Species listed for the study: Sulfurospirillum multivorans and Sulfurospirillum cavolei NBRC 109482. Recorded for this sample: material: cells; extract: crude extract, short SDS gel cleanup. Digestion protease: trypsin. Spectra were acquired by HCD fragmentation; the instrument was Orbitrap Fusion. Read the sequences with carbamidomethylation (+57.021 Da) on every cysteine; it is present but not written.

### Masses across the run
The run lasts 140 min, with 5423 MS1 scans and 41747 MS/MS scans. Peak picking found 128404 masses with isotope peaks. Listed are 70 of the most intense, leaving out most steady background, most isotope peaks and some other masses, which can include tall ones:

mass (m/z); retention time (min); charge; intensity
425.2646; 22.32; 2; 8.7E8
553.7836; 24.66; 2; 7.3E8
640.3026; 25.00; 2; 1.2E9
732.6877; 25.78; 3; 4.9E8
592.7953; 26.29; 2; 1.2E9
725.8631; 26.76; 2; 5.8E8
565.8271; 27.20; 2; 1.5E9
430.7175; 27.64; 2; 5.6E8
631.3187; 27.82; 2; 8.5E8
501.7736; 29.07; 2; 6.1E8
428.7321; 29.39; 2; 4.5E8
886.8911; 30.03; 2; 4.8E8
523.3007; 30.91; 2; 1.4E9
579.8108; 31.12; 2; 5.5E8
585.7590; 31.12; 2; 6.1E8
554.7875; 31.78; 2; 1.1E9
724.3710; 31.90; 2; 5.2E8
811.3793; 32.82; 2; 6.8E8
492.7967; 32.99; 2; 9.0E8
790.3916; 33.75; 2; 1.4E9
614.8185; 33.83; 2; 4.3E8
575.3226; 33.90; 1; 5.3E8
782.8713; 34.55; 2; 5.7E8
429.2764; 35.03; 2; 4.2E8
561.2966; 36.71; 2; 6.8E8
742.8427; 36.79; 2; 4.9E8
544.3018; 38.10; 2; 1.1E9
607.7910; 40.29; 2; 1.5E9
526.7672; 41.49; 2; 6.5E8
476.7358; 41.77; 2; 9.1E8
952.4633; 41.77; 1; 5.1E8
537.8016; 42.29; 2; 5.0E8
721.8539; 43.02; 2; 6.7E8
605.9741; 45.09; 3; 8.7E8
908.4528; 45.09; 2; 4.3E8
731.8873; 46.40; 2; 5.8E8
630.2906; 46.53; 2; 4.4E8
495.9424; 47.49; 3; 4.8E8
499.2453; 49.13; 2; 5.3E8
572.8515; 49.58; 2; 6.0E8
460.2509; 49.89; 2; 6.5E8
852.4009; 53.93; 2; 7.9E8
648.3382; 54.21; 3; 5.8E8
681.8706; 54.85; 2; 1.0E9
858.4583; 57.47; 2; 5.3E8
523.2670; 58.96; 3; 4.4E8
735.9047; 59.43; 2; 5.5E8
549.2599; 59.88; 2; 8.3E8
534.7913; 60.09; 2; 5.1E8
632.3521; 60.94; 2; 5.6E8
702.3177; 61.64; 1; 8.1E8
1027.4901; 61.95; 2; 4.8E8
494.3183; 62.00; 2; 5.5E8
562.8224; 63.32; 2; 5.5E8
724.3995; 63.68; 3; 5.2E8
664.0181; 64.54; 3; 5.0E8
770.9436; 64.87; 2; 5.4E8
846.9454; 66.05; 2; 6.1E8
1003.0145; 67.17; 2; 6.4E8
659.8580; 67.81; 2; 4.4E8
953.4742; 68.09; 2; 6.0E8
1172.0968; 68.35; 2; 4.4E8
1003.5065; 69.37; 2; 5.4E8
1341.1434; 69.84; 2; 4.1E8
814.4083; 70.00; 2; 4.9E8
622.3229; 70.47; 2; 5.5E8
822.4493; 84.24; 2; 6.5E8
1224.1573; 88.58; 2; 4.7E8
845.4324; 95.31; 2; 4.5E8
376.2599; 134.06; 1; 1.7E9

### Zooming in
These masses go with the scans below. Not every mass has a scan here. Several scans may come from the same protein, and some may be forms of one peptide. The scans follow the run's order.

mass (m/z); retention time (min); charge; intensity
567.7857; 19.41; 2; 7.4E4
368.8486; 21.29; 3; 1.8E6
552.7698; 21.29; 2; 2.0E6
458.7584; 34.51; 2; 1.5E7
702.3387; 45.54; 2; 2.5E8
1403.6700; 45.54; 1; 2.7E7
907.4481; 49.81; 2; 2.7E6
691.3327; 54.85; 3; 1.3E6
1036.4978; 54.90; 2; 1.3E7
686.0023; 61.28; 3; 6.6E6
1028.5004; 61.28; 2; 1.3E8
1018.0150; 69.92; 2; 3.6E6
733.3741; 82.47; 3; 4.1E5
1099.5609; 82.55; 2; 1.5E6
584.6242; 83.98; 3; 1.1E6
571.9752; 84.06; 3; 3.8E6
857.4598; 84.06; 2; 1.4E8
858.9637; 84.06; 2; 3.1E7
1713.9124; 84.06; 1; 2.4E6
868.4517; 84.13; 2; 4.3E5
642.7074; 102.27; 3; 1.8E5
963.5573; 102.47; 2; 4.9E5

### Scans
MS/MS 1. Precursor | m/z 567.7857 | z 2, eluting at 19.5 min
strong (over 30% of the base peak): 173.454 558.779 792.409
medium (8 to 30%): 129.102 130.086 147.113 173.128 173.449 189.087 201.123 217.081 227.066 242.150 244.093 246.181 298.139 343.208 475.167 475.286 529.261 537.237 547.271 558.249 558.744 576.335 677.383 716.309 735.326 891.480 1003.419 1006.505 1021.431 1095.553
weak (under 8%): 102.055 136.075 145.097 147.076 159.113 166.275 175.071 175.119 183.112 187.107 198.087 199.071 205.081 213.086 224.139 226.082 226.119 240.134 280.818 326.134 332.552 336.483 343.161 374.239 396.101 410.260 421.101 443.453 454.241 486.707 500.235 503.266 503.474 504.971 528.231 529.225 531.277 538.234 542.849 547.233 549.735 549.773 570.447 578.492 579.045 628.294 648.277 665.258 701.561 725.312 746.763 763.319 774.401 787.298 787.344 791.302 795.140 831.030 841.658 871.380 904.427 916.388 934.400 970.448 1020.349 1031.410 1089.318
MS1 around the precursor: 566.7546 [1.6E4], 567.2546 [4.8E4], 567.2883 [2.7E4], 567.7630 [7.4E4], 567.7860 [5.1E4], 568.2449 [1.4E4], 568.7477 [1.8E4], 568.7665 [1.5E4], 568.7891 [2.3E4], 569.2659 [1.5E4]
Ranked matches:
1) QDVDTTTGAVK: very high
Assignments: {"y1+ +K": 147.113, "y2+ +V": 246.181, "y4+ +GA": 374.239, "y5+ +T": 475.286, "y6+ +T": 576.335, "y7+ +T": 677.383, "y8+ +D": 792.409, "y9+ +V": 891.480, "y10+ +D": 1006.505, "b2+ +QD": 244.093, "b3+ +V": 343.161, "y1-H2O+": 129.102, "y1-NH3+": 130.086, "y8-H2O+": 774.401, "b2-H2O+": 226.082, "b2-NH3+": 227.066, "b3-NH3+": 326.134, "b9-H2O+": 871.380, "b10-H2O+": 970.448, "parent-H2O++": 558.779}

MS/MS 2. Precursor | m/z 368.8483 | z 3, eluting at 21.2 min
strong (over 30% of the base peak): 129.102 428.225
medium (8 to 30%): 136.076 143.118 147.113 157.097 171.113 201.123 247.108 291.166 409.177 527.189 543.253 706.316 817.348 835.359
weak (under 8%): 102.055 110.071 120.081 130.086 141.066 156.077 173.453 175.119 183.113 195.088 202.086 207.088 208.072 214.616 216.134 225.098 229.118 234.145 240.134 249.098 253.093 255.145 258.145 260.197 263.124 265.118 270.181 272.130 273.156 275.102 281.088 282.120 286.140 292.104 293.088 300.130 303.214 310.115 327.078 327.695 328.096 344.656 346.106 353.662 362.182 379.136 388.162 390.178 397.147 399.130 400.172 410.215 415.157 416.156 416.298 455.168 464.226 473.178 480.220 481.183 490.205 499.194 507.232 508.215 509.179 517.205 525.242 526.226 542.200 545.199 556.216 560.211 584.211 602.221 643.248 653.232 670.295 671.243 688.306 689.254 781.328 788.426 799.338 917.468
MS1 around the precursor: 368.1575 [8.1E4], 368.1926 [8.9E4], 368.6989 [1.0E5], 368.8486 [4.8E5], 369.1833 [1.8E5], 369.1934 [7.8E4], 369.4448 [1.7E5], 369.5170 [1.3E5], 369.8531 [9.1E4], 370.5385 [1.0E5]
Ranked matches:
1) LGVEYN(deam)HGSK: very high
Assignments: {"y1+ +K": 147.113, "y2+ +S": 234.145, "y3+ +G": 291.166, "y4+ +H": 428.225, "y4++": 214.616, "y5+ +N(deam)": 543.253, "y5++": 272.130, "y6+ +Y": 706.316, "y6++": 353.662, "y7+ +E": 835.359, "b2+ +LG": 171.113, "b3+ +V": 270.181, "y1-H2O+": 129.102, "y1-NH3+": 130.086, "y2-H2O+": 216.134, "y3-H2O+": 273.156, "y4-H2O+": 410.215, "y5-H2O+": 525.242, "y5-NH3+": 526.226, "y5-H2O++": 263.124, "y6-H2O+": 688.306, "y6-H2O++": 344.656, "y7-H2O+": 817.348, "y7-H2O++": 409.177, "a2+": 143.118, "int. GV": 157.097, "int. HG": 195.088, "int. VE-CO": 201.123, "int. N(deam)H-CO": 225.098, "int. VE": 229.118, "int. N(deam)H": 253.093, "int. HGS": 282.120, "int. GVE": 286.140, "int. N(deam)HG": 310.115, "int. N(deam)HGS": 397.147, "int. YN(deam)H": 416.156, "int. YN(deam)HG": 473.178, "int. EYN(deam)H": 545.199, "imm. E": 102.055, "imm. H": 110.071, "imm. Y": 136.076}

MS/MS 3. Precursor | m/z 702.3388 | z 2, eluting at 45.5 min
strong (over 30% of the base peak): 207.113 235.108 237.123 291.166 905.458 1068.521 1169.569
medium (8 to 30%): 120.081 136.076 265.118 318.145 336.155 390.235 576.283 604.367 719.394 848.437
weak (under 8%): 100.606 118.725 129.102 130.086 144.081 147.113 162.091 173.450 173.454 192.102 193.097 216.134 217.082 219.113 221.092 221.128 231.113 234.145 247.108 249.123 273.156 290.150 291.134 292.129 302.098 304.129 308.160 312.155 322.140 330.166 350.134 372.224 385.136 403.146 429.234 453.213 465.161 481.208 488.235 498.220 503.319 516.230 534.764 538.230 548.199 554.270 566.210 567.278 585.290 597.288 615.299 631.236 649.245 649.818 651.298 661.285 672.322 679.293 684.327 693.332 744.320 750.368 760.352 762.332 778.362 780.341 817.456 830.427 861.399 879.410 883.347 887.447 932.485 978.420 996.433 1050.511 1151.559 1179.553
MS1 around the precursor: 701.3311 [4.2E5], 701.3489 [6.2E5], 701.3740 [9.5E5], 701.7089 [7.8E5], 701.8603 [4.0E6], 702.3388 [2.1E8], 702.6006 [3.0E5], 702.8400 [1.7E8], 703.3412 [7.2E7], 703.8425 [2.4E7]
Ranked matches:
1) SFTYGEDTLVGSK: very high
Assignments: {"y1+ +K": 147.113, "y2+ +S": 234.145, "y3+ +G": 291.166, "y4+ +V": 390.235, "y5+ +L": 503.319, "y6+ +T": 604.367, "y7+ +D": 719.394, "y8+ +E": 848.437, "y9+ +G": 905.458, "y10+ +Y": 1068.521, "y10++": 534.764, "y11+ +T": 1169.569, "y11++": 585.290, "b2+ +SF": 235.108, "b3+ +T": 336.155, "y1-H2O+": 129.102, "y1-NH3+": 130.086, "y2-H2O+": 216.134, "y3-H2O+": 273.156, "y4-H2O+": 372.224, "y8-H2O+": 830.427, "y9-H2O+": 887.447, "y10-H2O+": 1050.511, "y11-H2O+": 1151.559, "y11-H2O++": 576.283, "y12-H2O++": 649.818, "b3-H2O+": 318.145, "b4-H2O+": 481.208, "b5-H2O+": 538.230, "b8-H2O+": 883.347, "b9-H2O+": 996.433, "a2+": 207.113, "a3+": 308.160, "parent-H2O++": 693.332, "int. YG-CO": 193.097, "int. DT": 217.082, "int. YG": 221.092, "int. FT-CO": 221.128, "int. FT-H2O": 231.113, "int. TY-CO": 237.123, "int. TY-H2O": 247.108, "int. FT": 249.123, "int. TY": 265.118, "int. GED": 302.098, "int. TYG-H2O": 304.129, "int. DTL-H2O": 312.155, "int. TYG": 322.140, "int. DTL": 330.166, "int. YGE": 350.134, "int. GEDT": 403.146, "int. DTLV": 429.234, "int. YGED": 465.161, "imm. F": 120.081, "imm. Y": 136.076}

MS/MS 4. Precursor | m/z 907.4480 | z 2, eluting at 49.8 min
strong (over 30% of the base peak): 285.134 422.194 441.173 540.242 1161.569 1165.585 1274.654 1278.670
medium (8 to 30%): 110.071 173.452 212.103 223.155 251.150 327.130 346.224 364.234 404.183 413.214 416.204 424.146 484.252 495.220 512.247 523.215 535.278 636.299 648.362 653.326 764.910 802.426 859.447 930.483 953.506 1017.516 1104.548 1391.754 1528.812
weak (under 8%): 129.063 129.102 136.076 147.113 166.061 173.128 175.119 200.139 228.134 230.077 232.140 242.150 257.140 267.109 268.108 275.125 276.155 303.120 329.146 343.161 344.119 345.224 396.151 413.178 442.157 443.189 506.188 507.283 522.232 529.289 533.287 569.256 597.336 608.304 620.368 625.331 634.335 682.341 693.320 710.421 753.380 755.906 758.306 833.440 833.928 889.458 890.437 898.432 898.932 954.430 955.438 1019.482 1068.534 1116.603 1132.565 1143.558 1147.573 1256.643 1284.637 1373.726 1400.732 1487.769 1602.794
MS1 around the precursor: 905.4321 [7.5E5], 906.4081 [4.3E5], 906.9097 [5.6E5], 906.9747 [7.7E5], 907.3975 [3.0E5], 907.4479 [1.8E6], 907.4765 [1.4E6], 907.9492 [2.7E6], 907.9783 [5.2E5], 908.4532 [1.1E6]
Ranked matches:
1) PNDNVIGSSAGPATGMLGR: very high
Assignments: {"y1+ +R": 175.119, "y2+ +G": 232.140, "y3+ +L": 345.224, "y5+ +GM": 533.287, "y6+ +T": 634.335, "y8+ +PA": 802.426, "y9+ +G": 859.447, "y10+ +A": 930.483, "y11+ +S": 1017.516, "y12+ +S": 1104.548, "y13+ +G": 1161.569, "y14+ +I": 1274.654, "y15+ +V": 1373.726, "y16+ +N": 1487.769, "y17+ +D": 1602.794, "b2+ +PN": 212.103, "b3+ +D": 327.130, "b4+ +N": 441.173, "b5+ +V": 540.242, "b6+ +I": 653.326, "y13-H2O+": 1143.558, "y14-H2O+": 1256.643, "b4-NH3+": 424.146, "b5-H2O+": 522.232, "b5-NH3+": 523.215, "b6-NH3+": 636.299, "b7-NH3+": 693.320, "a4+": 413.178, "a5+": 512.247, "a6+": 625.331, "parent-NH3++": 898.932, "int. ND": 230.077, "int. DNV": 329.146, "int. NDN": 344.119, "int. NDNV": 443.189}

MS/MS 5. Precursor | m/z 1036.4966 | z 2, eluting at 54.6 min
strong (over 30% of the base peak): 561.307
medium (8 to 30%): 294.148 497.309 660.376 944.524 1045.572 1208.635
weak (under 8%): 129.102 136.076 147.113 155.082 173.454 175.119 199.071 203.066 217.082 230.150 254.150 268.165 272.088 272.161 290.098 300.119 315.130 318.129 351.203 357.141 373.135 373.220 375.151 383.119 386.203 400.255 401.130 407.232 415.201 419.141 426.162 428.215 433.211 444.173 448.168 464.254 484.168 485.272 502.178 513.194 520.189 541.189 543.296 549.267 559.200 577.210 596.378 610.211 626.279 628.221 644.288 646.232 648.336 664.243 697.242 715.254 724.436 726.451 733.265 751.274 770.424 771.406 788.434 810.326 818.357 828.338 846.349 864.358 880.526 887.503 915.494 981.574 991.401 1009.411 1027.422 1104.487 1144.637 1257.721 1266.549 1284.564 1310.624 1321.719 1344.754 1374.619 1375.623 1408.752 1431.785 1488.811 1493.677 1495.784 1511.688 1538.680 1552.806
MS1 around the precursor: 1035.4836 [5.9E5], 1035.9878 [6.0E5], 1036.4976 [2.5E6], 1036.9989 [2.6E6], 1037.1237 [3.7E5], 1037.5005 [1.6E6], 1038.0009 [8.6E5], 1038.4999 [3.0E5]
Ranked matches:
1) SDSETGSSIYTGVQVPGIM(ox)K: very high
Assignments: {"y1+ +K": 147.113, "y2+ +M(ox)": 294.148, "y3+ +I": 407.232, "y4+ +G": 464.254, "y5+ +P": 561.307, "y6+ +V": 660.376, "y7+ +Q": 788.434, "y8+ +V": 887.503, "y9+ +G": 944.524, "y10+ +T": 1045.572, "y11+ +Y": 1208.635, "y12+ +I": 1321.719, "y13+ +S": 1408.752, "y14+ +S": 1495.784, "y15+ +G": 1552.806, "b2+ +SD": 203.066, "b3+ +S": 290.098, "b4+ +E": 419.141, "b5+ +T": 520.189, "b6+ +G": 577.210, "b7+ +S": 664.243, "b8+ +S": 751.274, "b9+ +I": 864.358, "b10+ +Y": 1027.422, "b13+ +TGV": 1284.564, "b15+ +QV": 1511.688, "y1-H2O+": 129.102, "y2-CH4SO+": 230.150, "y4-CH4SO+": 400.255, "y5-CH4SO+": 497.309, "y6-CH4SO+": 596.378, "y7-CH4SO+": 724.436, "y7-NH3+": 771.406, "y9-CH4SO+": 880.526, "y10-CH4SO+": 981.574, "y11-CH4SO+": 1144.637, "y12-CH4SO+": 1257.721, "y13-CH4SO+": 1344.754, "y14-CH4SO+": 1431.785, "y15-CH4SO+": 1488.811, "b3-H2O+": 272.088, "b4-H2O+": 401.130, "b5-H2O+": 502.178, "b6-H2O+": 559.200, "b7-H2O+": 646.232, "b8-H2O+": 733.265, "b9-H2O+": 846.349, "b10-H2O+": 1009.411, "b13-H2O+": 1266.549, "b15-H2O+": 1493.677, "int. PG": 155.082, "int. SE-H2O": 199.071, "int. SE": 217.082, "int. VPG": 254.150, "int. PGI": 268.165, "int. SET-H2O": 300.119, "int. SET": 318.129, "int. SETG": 375.151, "int. TGVQ": 386.203, "int. PGIM(ox)": 415.201, "imm. Y": 136.076}

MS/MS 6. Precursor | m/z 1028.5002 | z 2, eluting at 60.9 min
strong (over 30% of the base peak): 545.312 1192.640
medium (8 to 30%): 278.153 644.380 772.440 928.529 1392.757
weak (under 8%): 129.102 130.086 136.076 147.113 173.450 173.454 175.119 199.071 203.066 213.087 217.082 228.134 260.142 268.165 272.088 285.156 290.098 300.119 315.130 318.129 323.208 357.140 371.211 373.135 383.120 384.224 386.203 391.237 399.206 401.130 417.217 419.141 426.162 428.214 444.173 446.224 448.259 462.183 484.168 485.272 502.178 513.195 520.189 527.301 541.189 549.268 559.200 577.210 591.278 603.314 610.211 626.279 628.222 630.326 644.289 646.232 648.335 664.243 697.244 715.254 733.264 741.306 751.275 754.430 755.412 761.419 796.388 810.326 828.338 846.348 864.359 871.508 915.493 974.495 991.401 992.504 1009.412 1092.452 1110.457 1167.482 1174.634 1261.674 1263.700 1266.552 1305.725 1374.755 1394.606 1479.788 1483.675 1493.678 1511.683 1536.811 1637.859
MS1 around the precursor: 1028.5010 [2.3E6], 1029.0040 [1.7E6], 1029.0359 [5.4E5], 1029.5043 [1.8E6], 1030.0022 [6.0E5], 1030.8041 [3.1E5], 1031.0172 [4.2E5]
Compared with scan 5, the neutral mass is about 15.99 Da lighter. The peaks in common include scan 5's b4+, b5+, b6+, b7+, b8+, b9+, b15+ and y1+. Shifted by that mass: scan 5's y2+ to 278.153, y3+ to 391.237, y4+ to 448.259, y5+ to 545.312, y6+ to 644.380.
Ranked matches:
1) SDSETGSSIYTGVQVPGIMK: very high
Assignments: {"y1+ +K": 147.113, "y2+ +M": 278.153, "y3+ +I": 391.237, "y4+ +G": 448.259, "y5+ +P": 545.312, "y6+ +V": 644.380, "y7+ +Q": 772.440, "y8+ +V": 871.508, "y9+ +G": 928.529, "y11+ +YT": 1192.640, "y12+ +I": 1305.725, "y13+ +S": 1392.757, "y14+ +S": 1479.788, "y15+ +G": 1536.811, "y16+ +T": 1637.859, "b2+ +SD": 203.066, "b3+ +S": 290.098, "b4+ +E": 419.141, "b5+ +T": 520.189, "b6+ +G": 577.210, "b7+ +S": 664.243, "b8+ +S": 751.275, "b9+ +I": 864.359, "b15+": 1511.683, "y1-H2O+": 129.102, "y1-NH3+": 130.086, "y2-H2O+": 260.142, "y7-NH3+": 755.412, "y11-H2O+": 1174.634, "y13-H2O+": 1374.755, "b3-H2O+": 272.088, "b4-H2O+": 401.130, "b5-H2O+": 502.178, "b6-H2O+": 559.200, "b7-H2O+": 646.232, "b8-H2O+": 733.264, "b9-H2O+": 846.348, "b10-H2O+": 1009.412, "b11-H2O+": 1110.457, "b12-H2O+": 1167.482, "b13-H2O+": 1266.552, "b14-H2O+": 1394.606, "b15-H2O+": 1493.678, "int. SE-H2O": 199.071, "int. SE": 217.082, "int. VQ": 228.134, "int. PGI": 268.165, "int. GVQ": 285.156, "int. SET-H2O": 300.119, "int. SET": 318.129, "int. GVQV": 384.224, "int. TGVQ": 386.203, "int. PGIM": 399.206, "imm. Y": 136.076}

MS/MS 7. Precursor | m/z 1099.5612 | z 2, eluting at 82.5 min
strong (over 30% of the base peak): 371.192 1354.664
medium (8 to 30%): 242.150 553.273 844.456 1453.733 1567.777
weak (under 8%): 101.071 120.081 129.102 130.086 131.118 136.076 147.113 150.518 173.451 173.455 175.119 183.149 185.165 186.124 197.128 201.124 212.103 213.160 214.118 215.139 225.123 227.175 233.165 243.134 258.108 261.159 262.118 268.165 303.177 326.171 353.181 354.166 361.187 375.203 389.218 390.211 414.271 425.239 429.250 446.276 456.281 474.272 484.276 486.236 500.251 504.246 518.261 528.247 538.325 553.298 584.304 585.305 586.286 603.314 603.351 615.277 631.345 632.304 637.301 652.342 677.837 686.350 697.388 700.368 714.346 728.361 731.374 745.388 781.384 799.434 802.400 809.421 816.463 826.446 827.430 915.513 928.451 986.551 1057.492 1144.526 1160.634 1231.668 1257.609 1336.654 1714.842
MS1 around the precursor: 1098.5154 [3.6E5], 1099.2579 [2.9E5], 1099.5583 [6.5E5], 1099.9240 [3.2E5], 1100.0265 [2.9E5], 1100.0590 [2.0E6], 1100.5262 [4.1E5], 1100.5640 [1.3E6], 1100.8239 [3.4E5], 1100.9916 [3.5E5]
Ranked matches:
1) IQEIFNVPLSEFEVYSQR: very high
Assignments: {"y1+ +R": 175.119, "y2+ +Q": 303.177, "y3+ +S": 390.211, "y4+ +Y": 553.273, "y5+ +V": 652.342, "y6+ +E": 781.384, "y7+ +F": 928.451, "y8+ +E": 1057.492, "y9+ +S": 1144.526, "y10+ +L": 1257.609, "y11+ +P": 1354.664, "y11++": 677.837, "y12+ +V": 1453.733, "y13+ +N": 1567.777, "y14+ +F": 1714.842, "b2+ +IQ": 242.150, "b3+ +E": 371.192, "b4+ +I": 484.276, "b5+ +F": 631.345, "b6+ +N": 745.388, "b7+ +V": 844.456, "y11-H2O+": 1336.654, "b2-NH3+": 225.123, "b3-H2O+": 353.181, "b3-NH3+": 354.166, "b6-NH3+": 728.361, "b7-H2O+": 826.446, "b7-NH3+": 827.430, "a4+": 456.281, "a5+": 603.351, "a7+": 816.463, "int. NV-CO": 186.124, "int. VP": 197.128, "int. LS": 201.124, "int. NV": 214.118, "int. EI-CO": 215.139, "int. IF-CO": 233.165, "int. EI": 243.134, "int. QE": 258.108, "int. IF": 261.159, "int. FN": 262.118, "int. FNV": 361.187, "int. IFN": 375.203, "int. IFNV": 474.272, "int. EIFN": 504.246, "int. QEIF": 518.261, "imm. Q": 101.071, "imm. F": 120.081, "imm. Y": 136.076}

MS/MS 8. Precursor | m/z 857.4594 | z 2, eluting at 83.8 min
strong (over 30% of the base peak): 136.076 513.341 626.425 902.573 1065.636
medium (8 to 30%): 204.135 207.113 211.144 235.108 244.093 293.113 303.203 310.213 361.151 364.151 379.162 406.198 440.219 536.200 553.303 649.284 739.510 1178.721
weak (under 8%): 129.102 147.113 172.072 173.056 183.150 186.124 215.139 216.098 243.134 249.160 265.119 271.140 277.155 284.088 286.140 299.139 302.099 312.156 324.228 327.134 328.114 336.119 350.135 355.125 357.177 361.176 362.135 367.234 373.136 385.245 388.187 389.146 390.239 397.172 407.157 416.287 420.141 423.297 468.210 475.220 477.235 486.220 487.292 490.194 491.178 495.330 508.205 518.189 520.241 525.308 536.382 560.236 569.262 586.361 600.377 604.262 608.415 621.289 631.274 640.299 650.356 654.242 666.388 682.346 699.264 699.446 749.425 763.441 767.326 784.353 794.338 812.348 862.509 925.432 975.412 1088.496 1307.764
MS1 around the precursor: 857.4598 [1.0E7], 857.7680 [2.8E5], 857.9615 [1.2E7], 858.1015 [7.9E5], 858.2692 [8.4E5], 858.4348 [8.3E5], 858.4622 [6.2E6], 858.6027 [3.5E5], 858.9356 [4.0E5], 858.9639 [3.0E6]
Ranked matches:
1) GDAYELYYILPIVGK: very high
Assignments: {"y1+ +K": 147.113, "y2+ +G": 204.135, "y3+ +V": 303.203, "y4+ +I": 416.287, "y5+ +P": 513.341, "y6+ +L": 626.425, "y7+ +I": 739.510, "y8+ +Y": 902.573, "y9+ +Y": 1065.636, "y10+ +L": 1178.721, "y11+ +E": 1307.764, "b2+ +GD": 173.056, "b3+ +A": 244.093, "b4+ +Y": 407.157, "b5+ +E": 536.200, "b6+ +L": 649.284, "b7+ +Y": 812.348, "b8+ +Y": 975.412, "b9+ +I": 1088.496, "y1-H2O+": 129.102, "y2-H2O+": 186.124, "b4-H2O+": 389.146, "b5-H2O+": 518.189, "b6-H2O+": 631.274, "b7-H2O+": 794.338, "a3+": 216.098, "a4+": 379.162, "a5+": 508.205, "a6+": 621.289, "a7+": 784.353, "int. LP-CO": 183.150, "int. AY-CO": 207.113, "int. LP": 211.144, "int. EL-CO": 215.139, "int. AY": 235.108, "int. EL": 243.134, "int. LY-CO": 249.160, "int. YE-CO": 265.119, "int. LY": 277.155, "int. YE": 293.113, "int. YY-CO": 299.139, "int. PIV": 310.213, "int. ILP": 324.228, "int. YY": 327.134, "int. DAY": 350.135, "int. AYE": 364.151, "int. PIVG": 367.234, "int. YEL-H2O": 388.187, "int. YIL": 390.239, "int. YEL": 406.198, "int. LPIV": 423.297, "int. LYY": 440.219, "int. AYEL": 477.235, "int. YILP": 487.292, "int. LYYI": 553.303, "int. YELY": 569.262, "imm. Y": 136.076}

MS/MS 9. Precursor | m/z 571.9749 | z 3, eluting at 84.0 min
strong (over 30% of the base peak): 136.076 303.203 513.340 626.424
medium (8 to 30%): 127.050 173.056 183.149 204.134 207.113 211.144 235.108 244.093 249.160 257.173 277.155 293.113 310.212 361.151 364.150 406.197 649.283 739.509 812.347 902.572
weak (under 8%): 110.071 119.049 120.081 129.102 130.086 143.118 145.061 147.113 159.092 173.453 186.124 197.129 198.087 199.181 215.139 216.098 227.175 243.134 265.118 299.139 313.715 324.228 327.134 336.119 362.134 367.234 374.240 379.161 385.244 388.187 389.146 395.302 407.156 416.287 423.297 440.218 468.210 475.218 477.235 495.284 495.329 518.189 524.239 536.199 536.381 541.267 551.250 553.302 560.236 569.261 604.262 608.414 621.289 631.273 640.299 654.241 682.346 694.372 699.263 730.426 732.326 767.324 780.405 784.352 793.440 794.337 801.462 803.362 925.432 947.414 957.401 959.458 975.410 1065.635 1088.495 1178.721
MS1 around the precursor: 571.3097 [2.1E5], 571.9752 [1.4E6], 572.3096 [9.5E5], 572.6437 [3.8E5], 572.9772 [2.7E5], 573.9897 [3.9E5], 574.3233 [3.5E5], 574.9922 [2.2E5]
Same neutral mass as scan 8, in a different charge state and at about the same time. Shared peaks include scan 8's y3+, y4+, y5+, y6+, y7+, y8+, y9+ and y10+.
Ranked matches:
1) GDAYELYYILPIVGK: very high
Assignments: {"y1+ +K": 147.113, "y2+ +G": 204.134, "y3+ +V": 303.203, "y4+ +I": 416.287, "y5+ +P": 513.340, "y5++": 257.173, "y6+ +L": 626.424, "y6++": 313.715, "y7+ +I": 739.509, "y8+ +Y": 902.572, "y9+ +Y": 1065.635, "y10+ +L": 1178.721, "b2+ +GD": 173.056, "b3+ +A": 244.093, "b4+ +Y": 407.156, "b5+ +E": 536.199, "b6+ +L": 649.283, "b7+ +Y": 812.347, "b8+ +Y": 975.410, "b9+ +I": 1088.495, "y1-H2O+": 129.102, "y1-NH3+": 130.086, "y2-H2O+": 186.124, "b4-H2O+": 389.146, "b5-H2O+": 518.189, "b6-H2O+": 631.273, "b7-H2O+": 794.337, "b8-H2O+": 957.401, "a2+": 145.061, "a3+": 216.098, "a4+": 379.161, "a6+": 621.289, "a7+": 784.352, "a8+": 947.414, "int. LP-CO": 183.149, "int. IL-CO": 199.181, "int. AY-CO": 207.113, "int. LP": 211.144, "int. EL-CO": 215.139, "int. IL": 227.175, "int. AY": 235.108, "int. EL": 243.134, "int. LY-CO": 249.160, "int. YE-CO": 265.118, "int. LY": 277.155, "int. YE": 293.113, "int. YY-CO": 299.139, "int. PIV": 310.212, "int. ILP": 324.228, "int. YY": 327.134, "int. AYE": 364.150, "int. PIVG": 367.234, "int. YEL-H2O": 388.187, "int. YEL": 406.197, "int. LPIV": 423.297, "int. LYY": 440.218, "int. AYEL": 477.235, "int. LYYI": 553.302, "int. YELY": 569.261, "imm. Y": 136.076}

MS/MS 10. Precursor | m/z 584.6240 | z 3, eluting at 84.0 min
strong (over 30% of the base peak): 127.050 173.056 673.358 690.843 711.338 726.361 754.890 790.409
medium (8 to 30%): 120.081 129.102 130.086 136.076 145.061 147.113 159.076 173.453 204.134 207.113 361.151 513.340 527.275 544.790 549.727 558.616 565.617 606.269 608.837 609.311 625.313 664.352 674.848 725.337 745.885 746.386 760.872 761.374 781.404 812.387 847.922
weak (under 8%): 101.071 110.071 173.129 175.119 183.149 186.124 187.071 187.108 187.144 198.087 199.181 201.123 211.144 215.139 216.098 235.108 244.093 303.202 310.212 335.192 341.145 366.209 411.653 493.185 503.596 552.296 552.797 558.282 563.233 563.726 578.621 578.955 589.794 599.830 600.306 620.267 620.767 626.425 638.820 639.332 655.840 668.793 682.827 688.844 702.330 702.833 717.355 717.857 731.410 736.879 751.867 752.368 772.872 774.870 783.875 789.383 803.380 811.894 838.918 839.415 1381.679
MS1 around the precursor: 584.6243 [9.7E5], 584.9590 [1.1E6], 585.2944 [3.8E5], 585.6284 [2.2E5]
Ranked matches: no reliable match

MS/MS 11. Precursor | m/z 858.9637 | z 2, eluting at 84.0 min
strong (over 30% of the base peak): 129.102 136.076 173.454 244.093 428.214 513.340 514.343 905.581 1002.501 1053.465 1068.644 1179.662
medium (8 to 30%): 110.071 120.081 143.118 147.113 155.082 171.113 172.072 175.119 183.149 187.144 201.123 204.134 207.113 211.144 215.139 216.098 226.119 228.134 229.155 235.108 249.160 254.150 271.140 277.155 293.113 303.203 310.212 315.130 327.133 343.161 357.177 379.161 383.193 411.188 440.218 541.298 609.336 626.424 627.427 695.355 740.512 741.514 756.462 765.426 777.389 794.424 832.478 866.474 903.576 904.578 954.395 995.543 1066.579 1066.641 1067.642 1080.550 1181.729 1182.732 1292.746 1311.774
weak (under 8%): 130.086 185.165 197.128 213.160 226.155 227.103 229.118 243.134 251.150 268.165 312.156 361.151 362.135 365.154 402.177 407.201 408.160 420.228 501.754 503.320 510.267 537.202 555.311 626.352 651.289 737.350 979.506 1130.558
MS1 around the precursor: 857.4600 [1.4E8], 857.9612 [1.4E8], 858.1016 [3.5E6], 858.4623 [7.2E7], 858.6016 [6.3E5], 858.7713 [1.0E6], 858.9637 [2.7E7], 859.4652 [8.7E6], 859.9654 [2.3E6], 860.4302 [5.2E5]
Ranked matches:
1) GDAYELYYILPIVGK at M+3: moderate
Assignments: {"y1+ +K": 147.113, "y2+ +G": 204.134, "y3+ +V": 303.203, "y5+ +PI": 513.340, "y6+ +L": 626.424, "b3+ +GDA": 244.093, "y1-H2O+": 129.102, "y1-NH3+": 130.086, "a3+": 216.098, "imm. Y": 136.076, "y5+ isotope": 514.343, "y6+ isotope": 627.427}

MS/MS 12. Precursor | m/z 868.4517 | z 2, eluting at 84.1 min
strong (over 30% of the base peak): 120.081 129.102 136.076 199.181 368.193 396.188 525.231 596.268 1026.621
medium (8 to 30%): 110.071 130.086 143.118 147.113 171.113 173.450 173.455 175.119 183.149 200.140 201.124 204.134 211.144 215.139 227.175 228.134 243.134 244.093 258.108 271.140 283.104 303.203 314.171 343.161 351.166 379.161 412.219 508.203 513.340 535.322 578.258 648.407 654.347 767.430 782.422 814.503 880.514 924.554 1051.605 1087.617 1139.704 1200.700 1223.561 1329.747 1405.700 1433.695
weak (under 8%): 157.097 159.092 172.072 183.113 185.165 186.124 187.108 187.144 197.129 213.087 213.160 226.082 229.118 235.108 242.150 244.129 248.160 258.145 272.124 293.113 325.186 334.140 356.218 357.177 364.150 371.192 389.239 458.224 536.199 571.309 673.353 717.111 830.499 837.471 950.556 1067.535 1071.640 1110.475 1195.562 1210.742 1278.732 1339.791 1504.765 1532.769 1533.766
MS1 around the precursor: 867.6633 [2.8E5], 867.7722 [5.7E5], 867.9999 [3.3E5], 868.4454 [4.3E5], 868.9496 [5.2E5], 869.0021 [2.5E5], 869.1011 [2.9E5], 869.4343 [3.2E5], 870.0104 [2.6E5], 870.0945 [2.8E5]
Ranked matches: unidentified

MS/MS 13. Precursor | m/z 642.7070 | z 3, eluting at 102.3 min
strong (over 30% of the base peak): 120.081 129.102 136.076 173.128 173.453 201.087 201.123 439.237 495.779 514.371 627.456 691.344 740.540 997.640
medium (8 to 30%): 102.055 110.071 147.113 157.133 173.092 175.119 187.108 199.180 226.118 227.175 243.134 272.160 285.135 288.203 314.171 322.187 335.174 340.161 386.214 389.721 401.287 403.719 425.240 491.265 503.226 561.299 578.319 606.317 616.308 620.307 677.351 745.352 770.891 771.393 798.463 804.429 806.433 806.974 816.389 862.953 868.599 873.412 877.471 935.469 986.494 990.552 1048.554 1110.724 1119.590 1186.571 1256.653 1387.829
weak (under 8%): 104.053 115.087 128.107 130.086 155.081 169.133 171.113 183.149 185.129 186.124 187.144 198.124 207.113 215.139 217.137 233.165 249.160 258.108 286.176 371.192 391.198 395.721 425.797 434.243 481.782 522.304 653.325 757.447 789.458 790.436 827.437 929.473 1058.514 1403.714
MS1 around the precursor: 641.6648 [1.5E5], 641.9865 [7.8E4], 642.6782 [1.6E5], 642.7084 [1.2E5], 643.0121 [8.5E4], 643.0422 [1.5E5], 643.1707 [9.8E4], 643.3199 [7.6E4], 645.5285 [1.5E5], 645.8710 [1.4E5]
Ranked matches:
1) AEIPQNYLEQLLILLR: very high
Assignments: {"y1+ +R": 175.119, "y2+ +L": 288.203, "y3+ +L": 401.287, "y4+ +I": 514.371, "y5+ +L": 627.456, "y6+ +L": 740.540, "y7+ +Q": 868.599, "y8+ +E": 997.640, "y9+ +L": 1110.724, "y11+ +NY": 1387.829, "y13++ +PQ": 806.974, "b2+ +AE": 201.087, "b3+ +I": 314.171, "b6+ +PQN": 653.325, "b7+ +Y": 816.389, "b8+ +L": 929.473, "b9+ +E": 1058.514, "b10+ +Q": 1186.571, "y13-NH3++": 798.463, "a2+": 173.092, "a3+": 286.176, "int. PQN": 340.161, "int. LEQ": 371.192, "int. NYL": 391.198, "int. PQNY": 503.226, "int. PQNYL": 616.308, "int. PQNYLE": 745.352, "imm. E": 102.055, "imm. Y": 136.076}

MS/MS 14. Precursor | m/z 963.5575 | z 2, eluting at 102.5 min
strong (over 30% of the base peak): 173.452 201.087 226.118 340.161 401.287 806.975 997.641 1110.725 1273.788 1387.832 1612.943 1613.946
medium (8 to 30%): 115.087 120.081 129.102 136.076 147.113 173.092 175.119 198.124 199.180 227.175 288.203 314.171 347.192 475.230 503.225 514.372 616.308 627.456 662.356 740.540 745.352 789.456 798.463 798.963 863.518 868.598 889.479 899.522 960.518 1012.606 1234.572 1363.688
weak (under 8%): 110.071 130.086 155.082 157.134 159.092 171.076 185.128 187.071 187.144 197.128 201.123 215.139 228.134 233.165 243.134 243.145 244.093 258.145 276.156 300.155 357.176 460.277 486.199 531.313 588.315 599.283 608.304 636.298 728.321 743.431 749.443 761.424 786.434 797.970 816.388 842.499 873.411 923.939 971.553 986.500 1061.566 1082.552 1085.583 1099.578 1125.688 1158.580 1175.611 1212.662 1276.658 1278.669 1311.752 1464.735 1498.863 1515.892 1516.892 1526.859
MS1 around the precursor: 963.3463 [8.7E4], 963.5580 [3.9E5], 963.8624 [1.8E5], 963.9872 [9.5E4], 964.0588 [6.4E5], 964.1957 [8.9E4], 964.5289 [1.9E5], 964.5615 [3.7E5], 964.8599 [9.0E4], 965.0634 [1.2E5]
Same neutral mass as scan 13, at another charge and at about the same time. Recurring here: scan 13's y4+, y5+, y6+, y7+, y8+, y9+, y11+ and y13++.
Ranked matches:
1) AEIPQNYLEQLLILLR: very high
Assignments: {"y1+ +R": 175.119, "y2+ +L": 288.203, "y3+ +L": 401.287, "y4+ +I": 514.372, "y5+ +L": 627.456, "y6+ +L": 740.540, "y7+ +Q": 868.598, "y8+ +E": 997.641, "y9+ +L": 1110.725, "y10+ +Y": 1273.788, "y11+ +N": 1387.832, "y12+ +Q": 1515.892, "y13+ +P": 1612.943, "y13++": 806.975, "y14++ +I": 863.518, "b2+ +AE": 201.087, "b3+ +I": 314.171, "b7+": 816.388, "y12-NH3+": 1498.863, "y12-H2O++": 749.443, "y13-H2O++": 797.970, "y13-NH3++": 798.463, "b6-NH3+": 636.298, "a2+": 173.092, "int. PQ-CO": 198.124, "int. LL-CO": 199.180, "int. EI-CO": 215.139, "int. PQ": 226.118, "int. LL": 227.175, "int. EI": 243.134, "int. PQN": 340.161, "int. PQNY": 503.225, "int. PQNYL": 616.308, "int. PQNYLE": 745.352, "imm. Y": 136.076, "y13-NH3++ isotope": 798.963, "y12+ isotope": 1516.892, "y13+ isotope": 1613.946}

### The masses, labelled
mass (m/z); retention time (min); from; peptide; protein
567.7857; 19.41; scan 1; QDVDTTTGAVK; DUF3373 domain-containing protein (A0AA86ARK4)
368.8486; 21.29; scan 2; LGVEYN(deam)HGSK; DUF3373 domain-containing protein (A0AA86ARK4)
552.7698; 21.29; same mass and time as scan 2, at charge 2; LGVEYN(deam)HGSK; DUF3373 domain-containing protein (A0AA86ARK4)
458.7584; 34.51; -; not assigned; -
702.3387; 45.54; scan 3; SFTYGEDTLVGSK; DUF3373 domain-containing protein (A0AA86ARK4)
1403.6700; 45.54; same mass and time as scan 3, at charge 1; SFTYGEDTLVGSK; DUF3373 domain-containing protein (A0AA86ARK4)
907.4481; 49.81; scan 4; PNDNVIGSSAGPATGMLGR; DUF3373 domain-containing protein (A0AA86ARK4)
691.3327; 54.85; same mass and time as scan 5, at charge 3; SDSETGSSIYTGVQVPGIM(ox)K; DUF3373 domain-containing protein (A0AA86ARK4)
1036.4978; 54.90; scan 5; SDSETGSSIYTGVQVPGIM(ox)K; DUF3373 domain-containing protein (A0AA86ARK4)
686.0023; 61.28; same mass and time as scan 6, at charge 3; SDSETGSSIYTGVQVPGIMK; DUF3373 domain-containing protein (A0AA86ARK4)
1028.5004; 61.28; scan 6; SDSETGSSIYTGVQVPGIMK; DUF3373 domain-containing protein (A0AA86ARK4)
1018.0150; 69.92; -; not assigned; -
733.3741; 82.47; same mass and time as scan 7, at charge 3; IQEIFNVPLSEFEVYSQR; HTH-type transcriptional regulator (A0AA86APE6)
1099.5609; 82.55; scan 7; IQEIFNVPLSEFEVYSQR; HTH-type transcriptional regulator (A0AA86APE6)
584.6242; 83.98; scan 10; not assigned; -
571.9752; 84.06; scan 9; GDAYELYYILPIVGK; DUF3373 domain-containing protein (A0AA86ARK4)
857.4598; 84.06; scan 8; GDAYELYYILPIVGK; DUF3373 domain-containing protein (A0AA86ARK4)
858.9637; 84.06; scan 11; GDAYELYYILPIVGK at M+3 (uncertain); DUF3373 domain-containing protein (A0AA86ARK4), if the peptide is right
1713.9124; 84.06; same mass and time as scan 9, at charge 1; GDAYELYYILPIVGK; DUF3373 domain-containing protein (A0AA86ARK4)
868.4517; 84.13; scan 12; not assigned; -
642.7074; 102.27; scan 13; AEIPQNYLEQLLILLR; HTH-type transcriptional regulator (A0AA86APE6)
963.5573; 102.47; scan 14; AEIPQNYLEQLLILLR; HTH-type transcriptional regulator (A0AA86APE6)

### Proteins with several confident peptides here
- Scans 1, 2, 3, 4, 5, 6, 8 and 9: 6 peptides of DUF3373 domain-containing protein (SMUL_3260, A0AA86ARK4). These scans cover residues 355-393, 397-406, 410-422, 427-441 and 470-480 of its 493 residues. Scan 11 may belong here too.
- Scans 7, 13 and 14: 2 peptides of HTH-type transcriptional regulator (SMUL_1911, A0AA86APE6). These scans cover residues 36-51 and 111-128 of its 137 residues.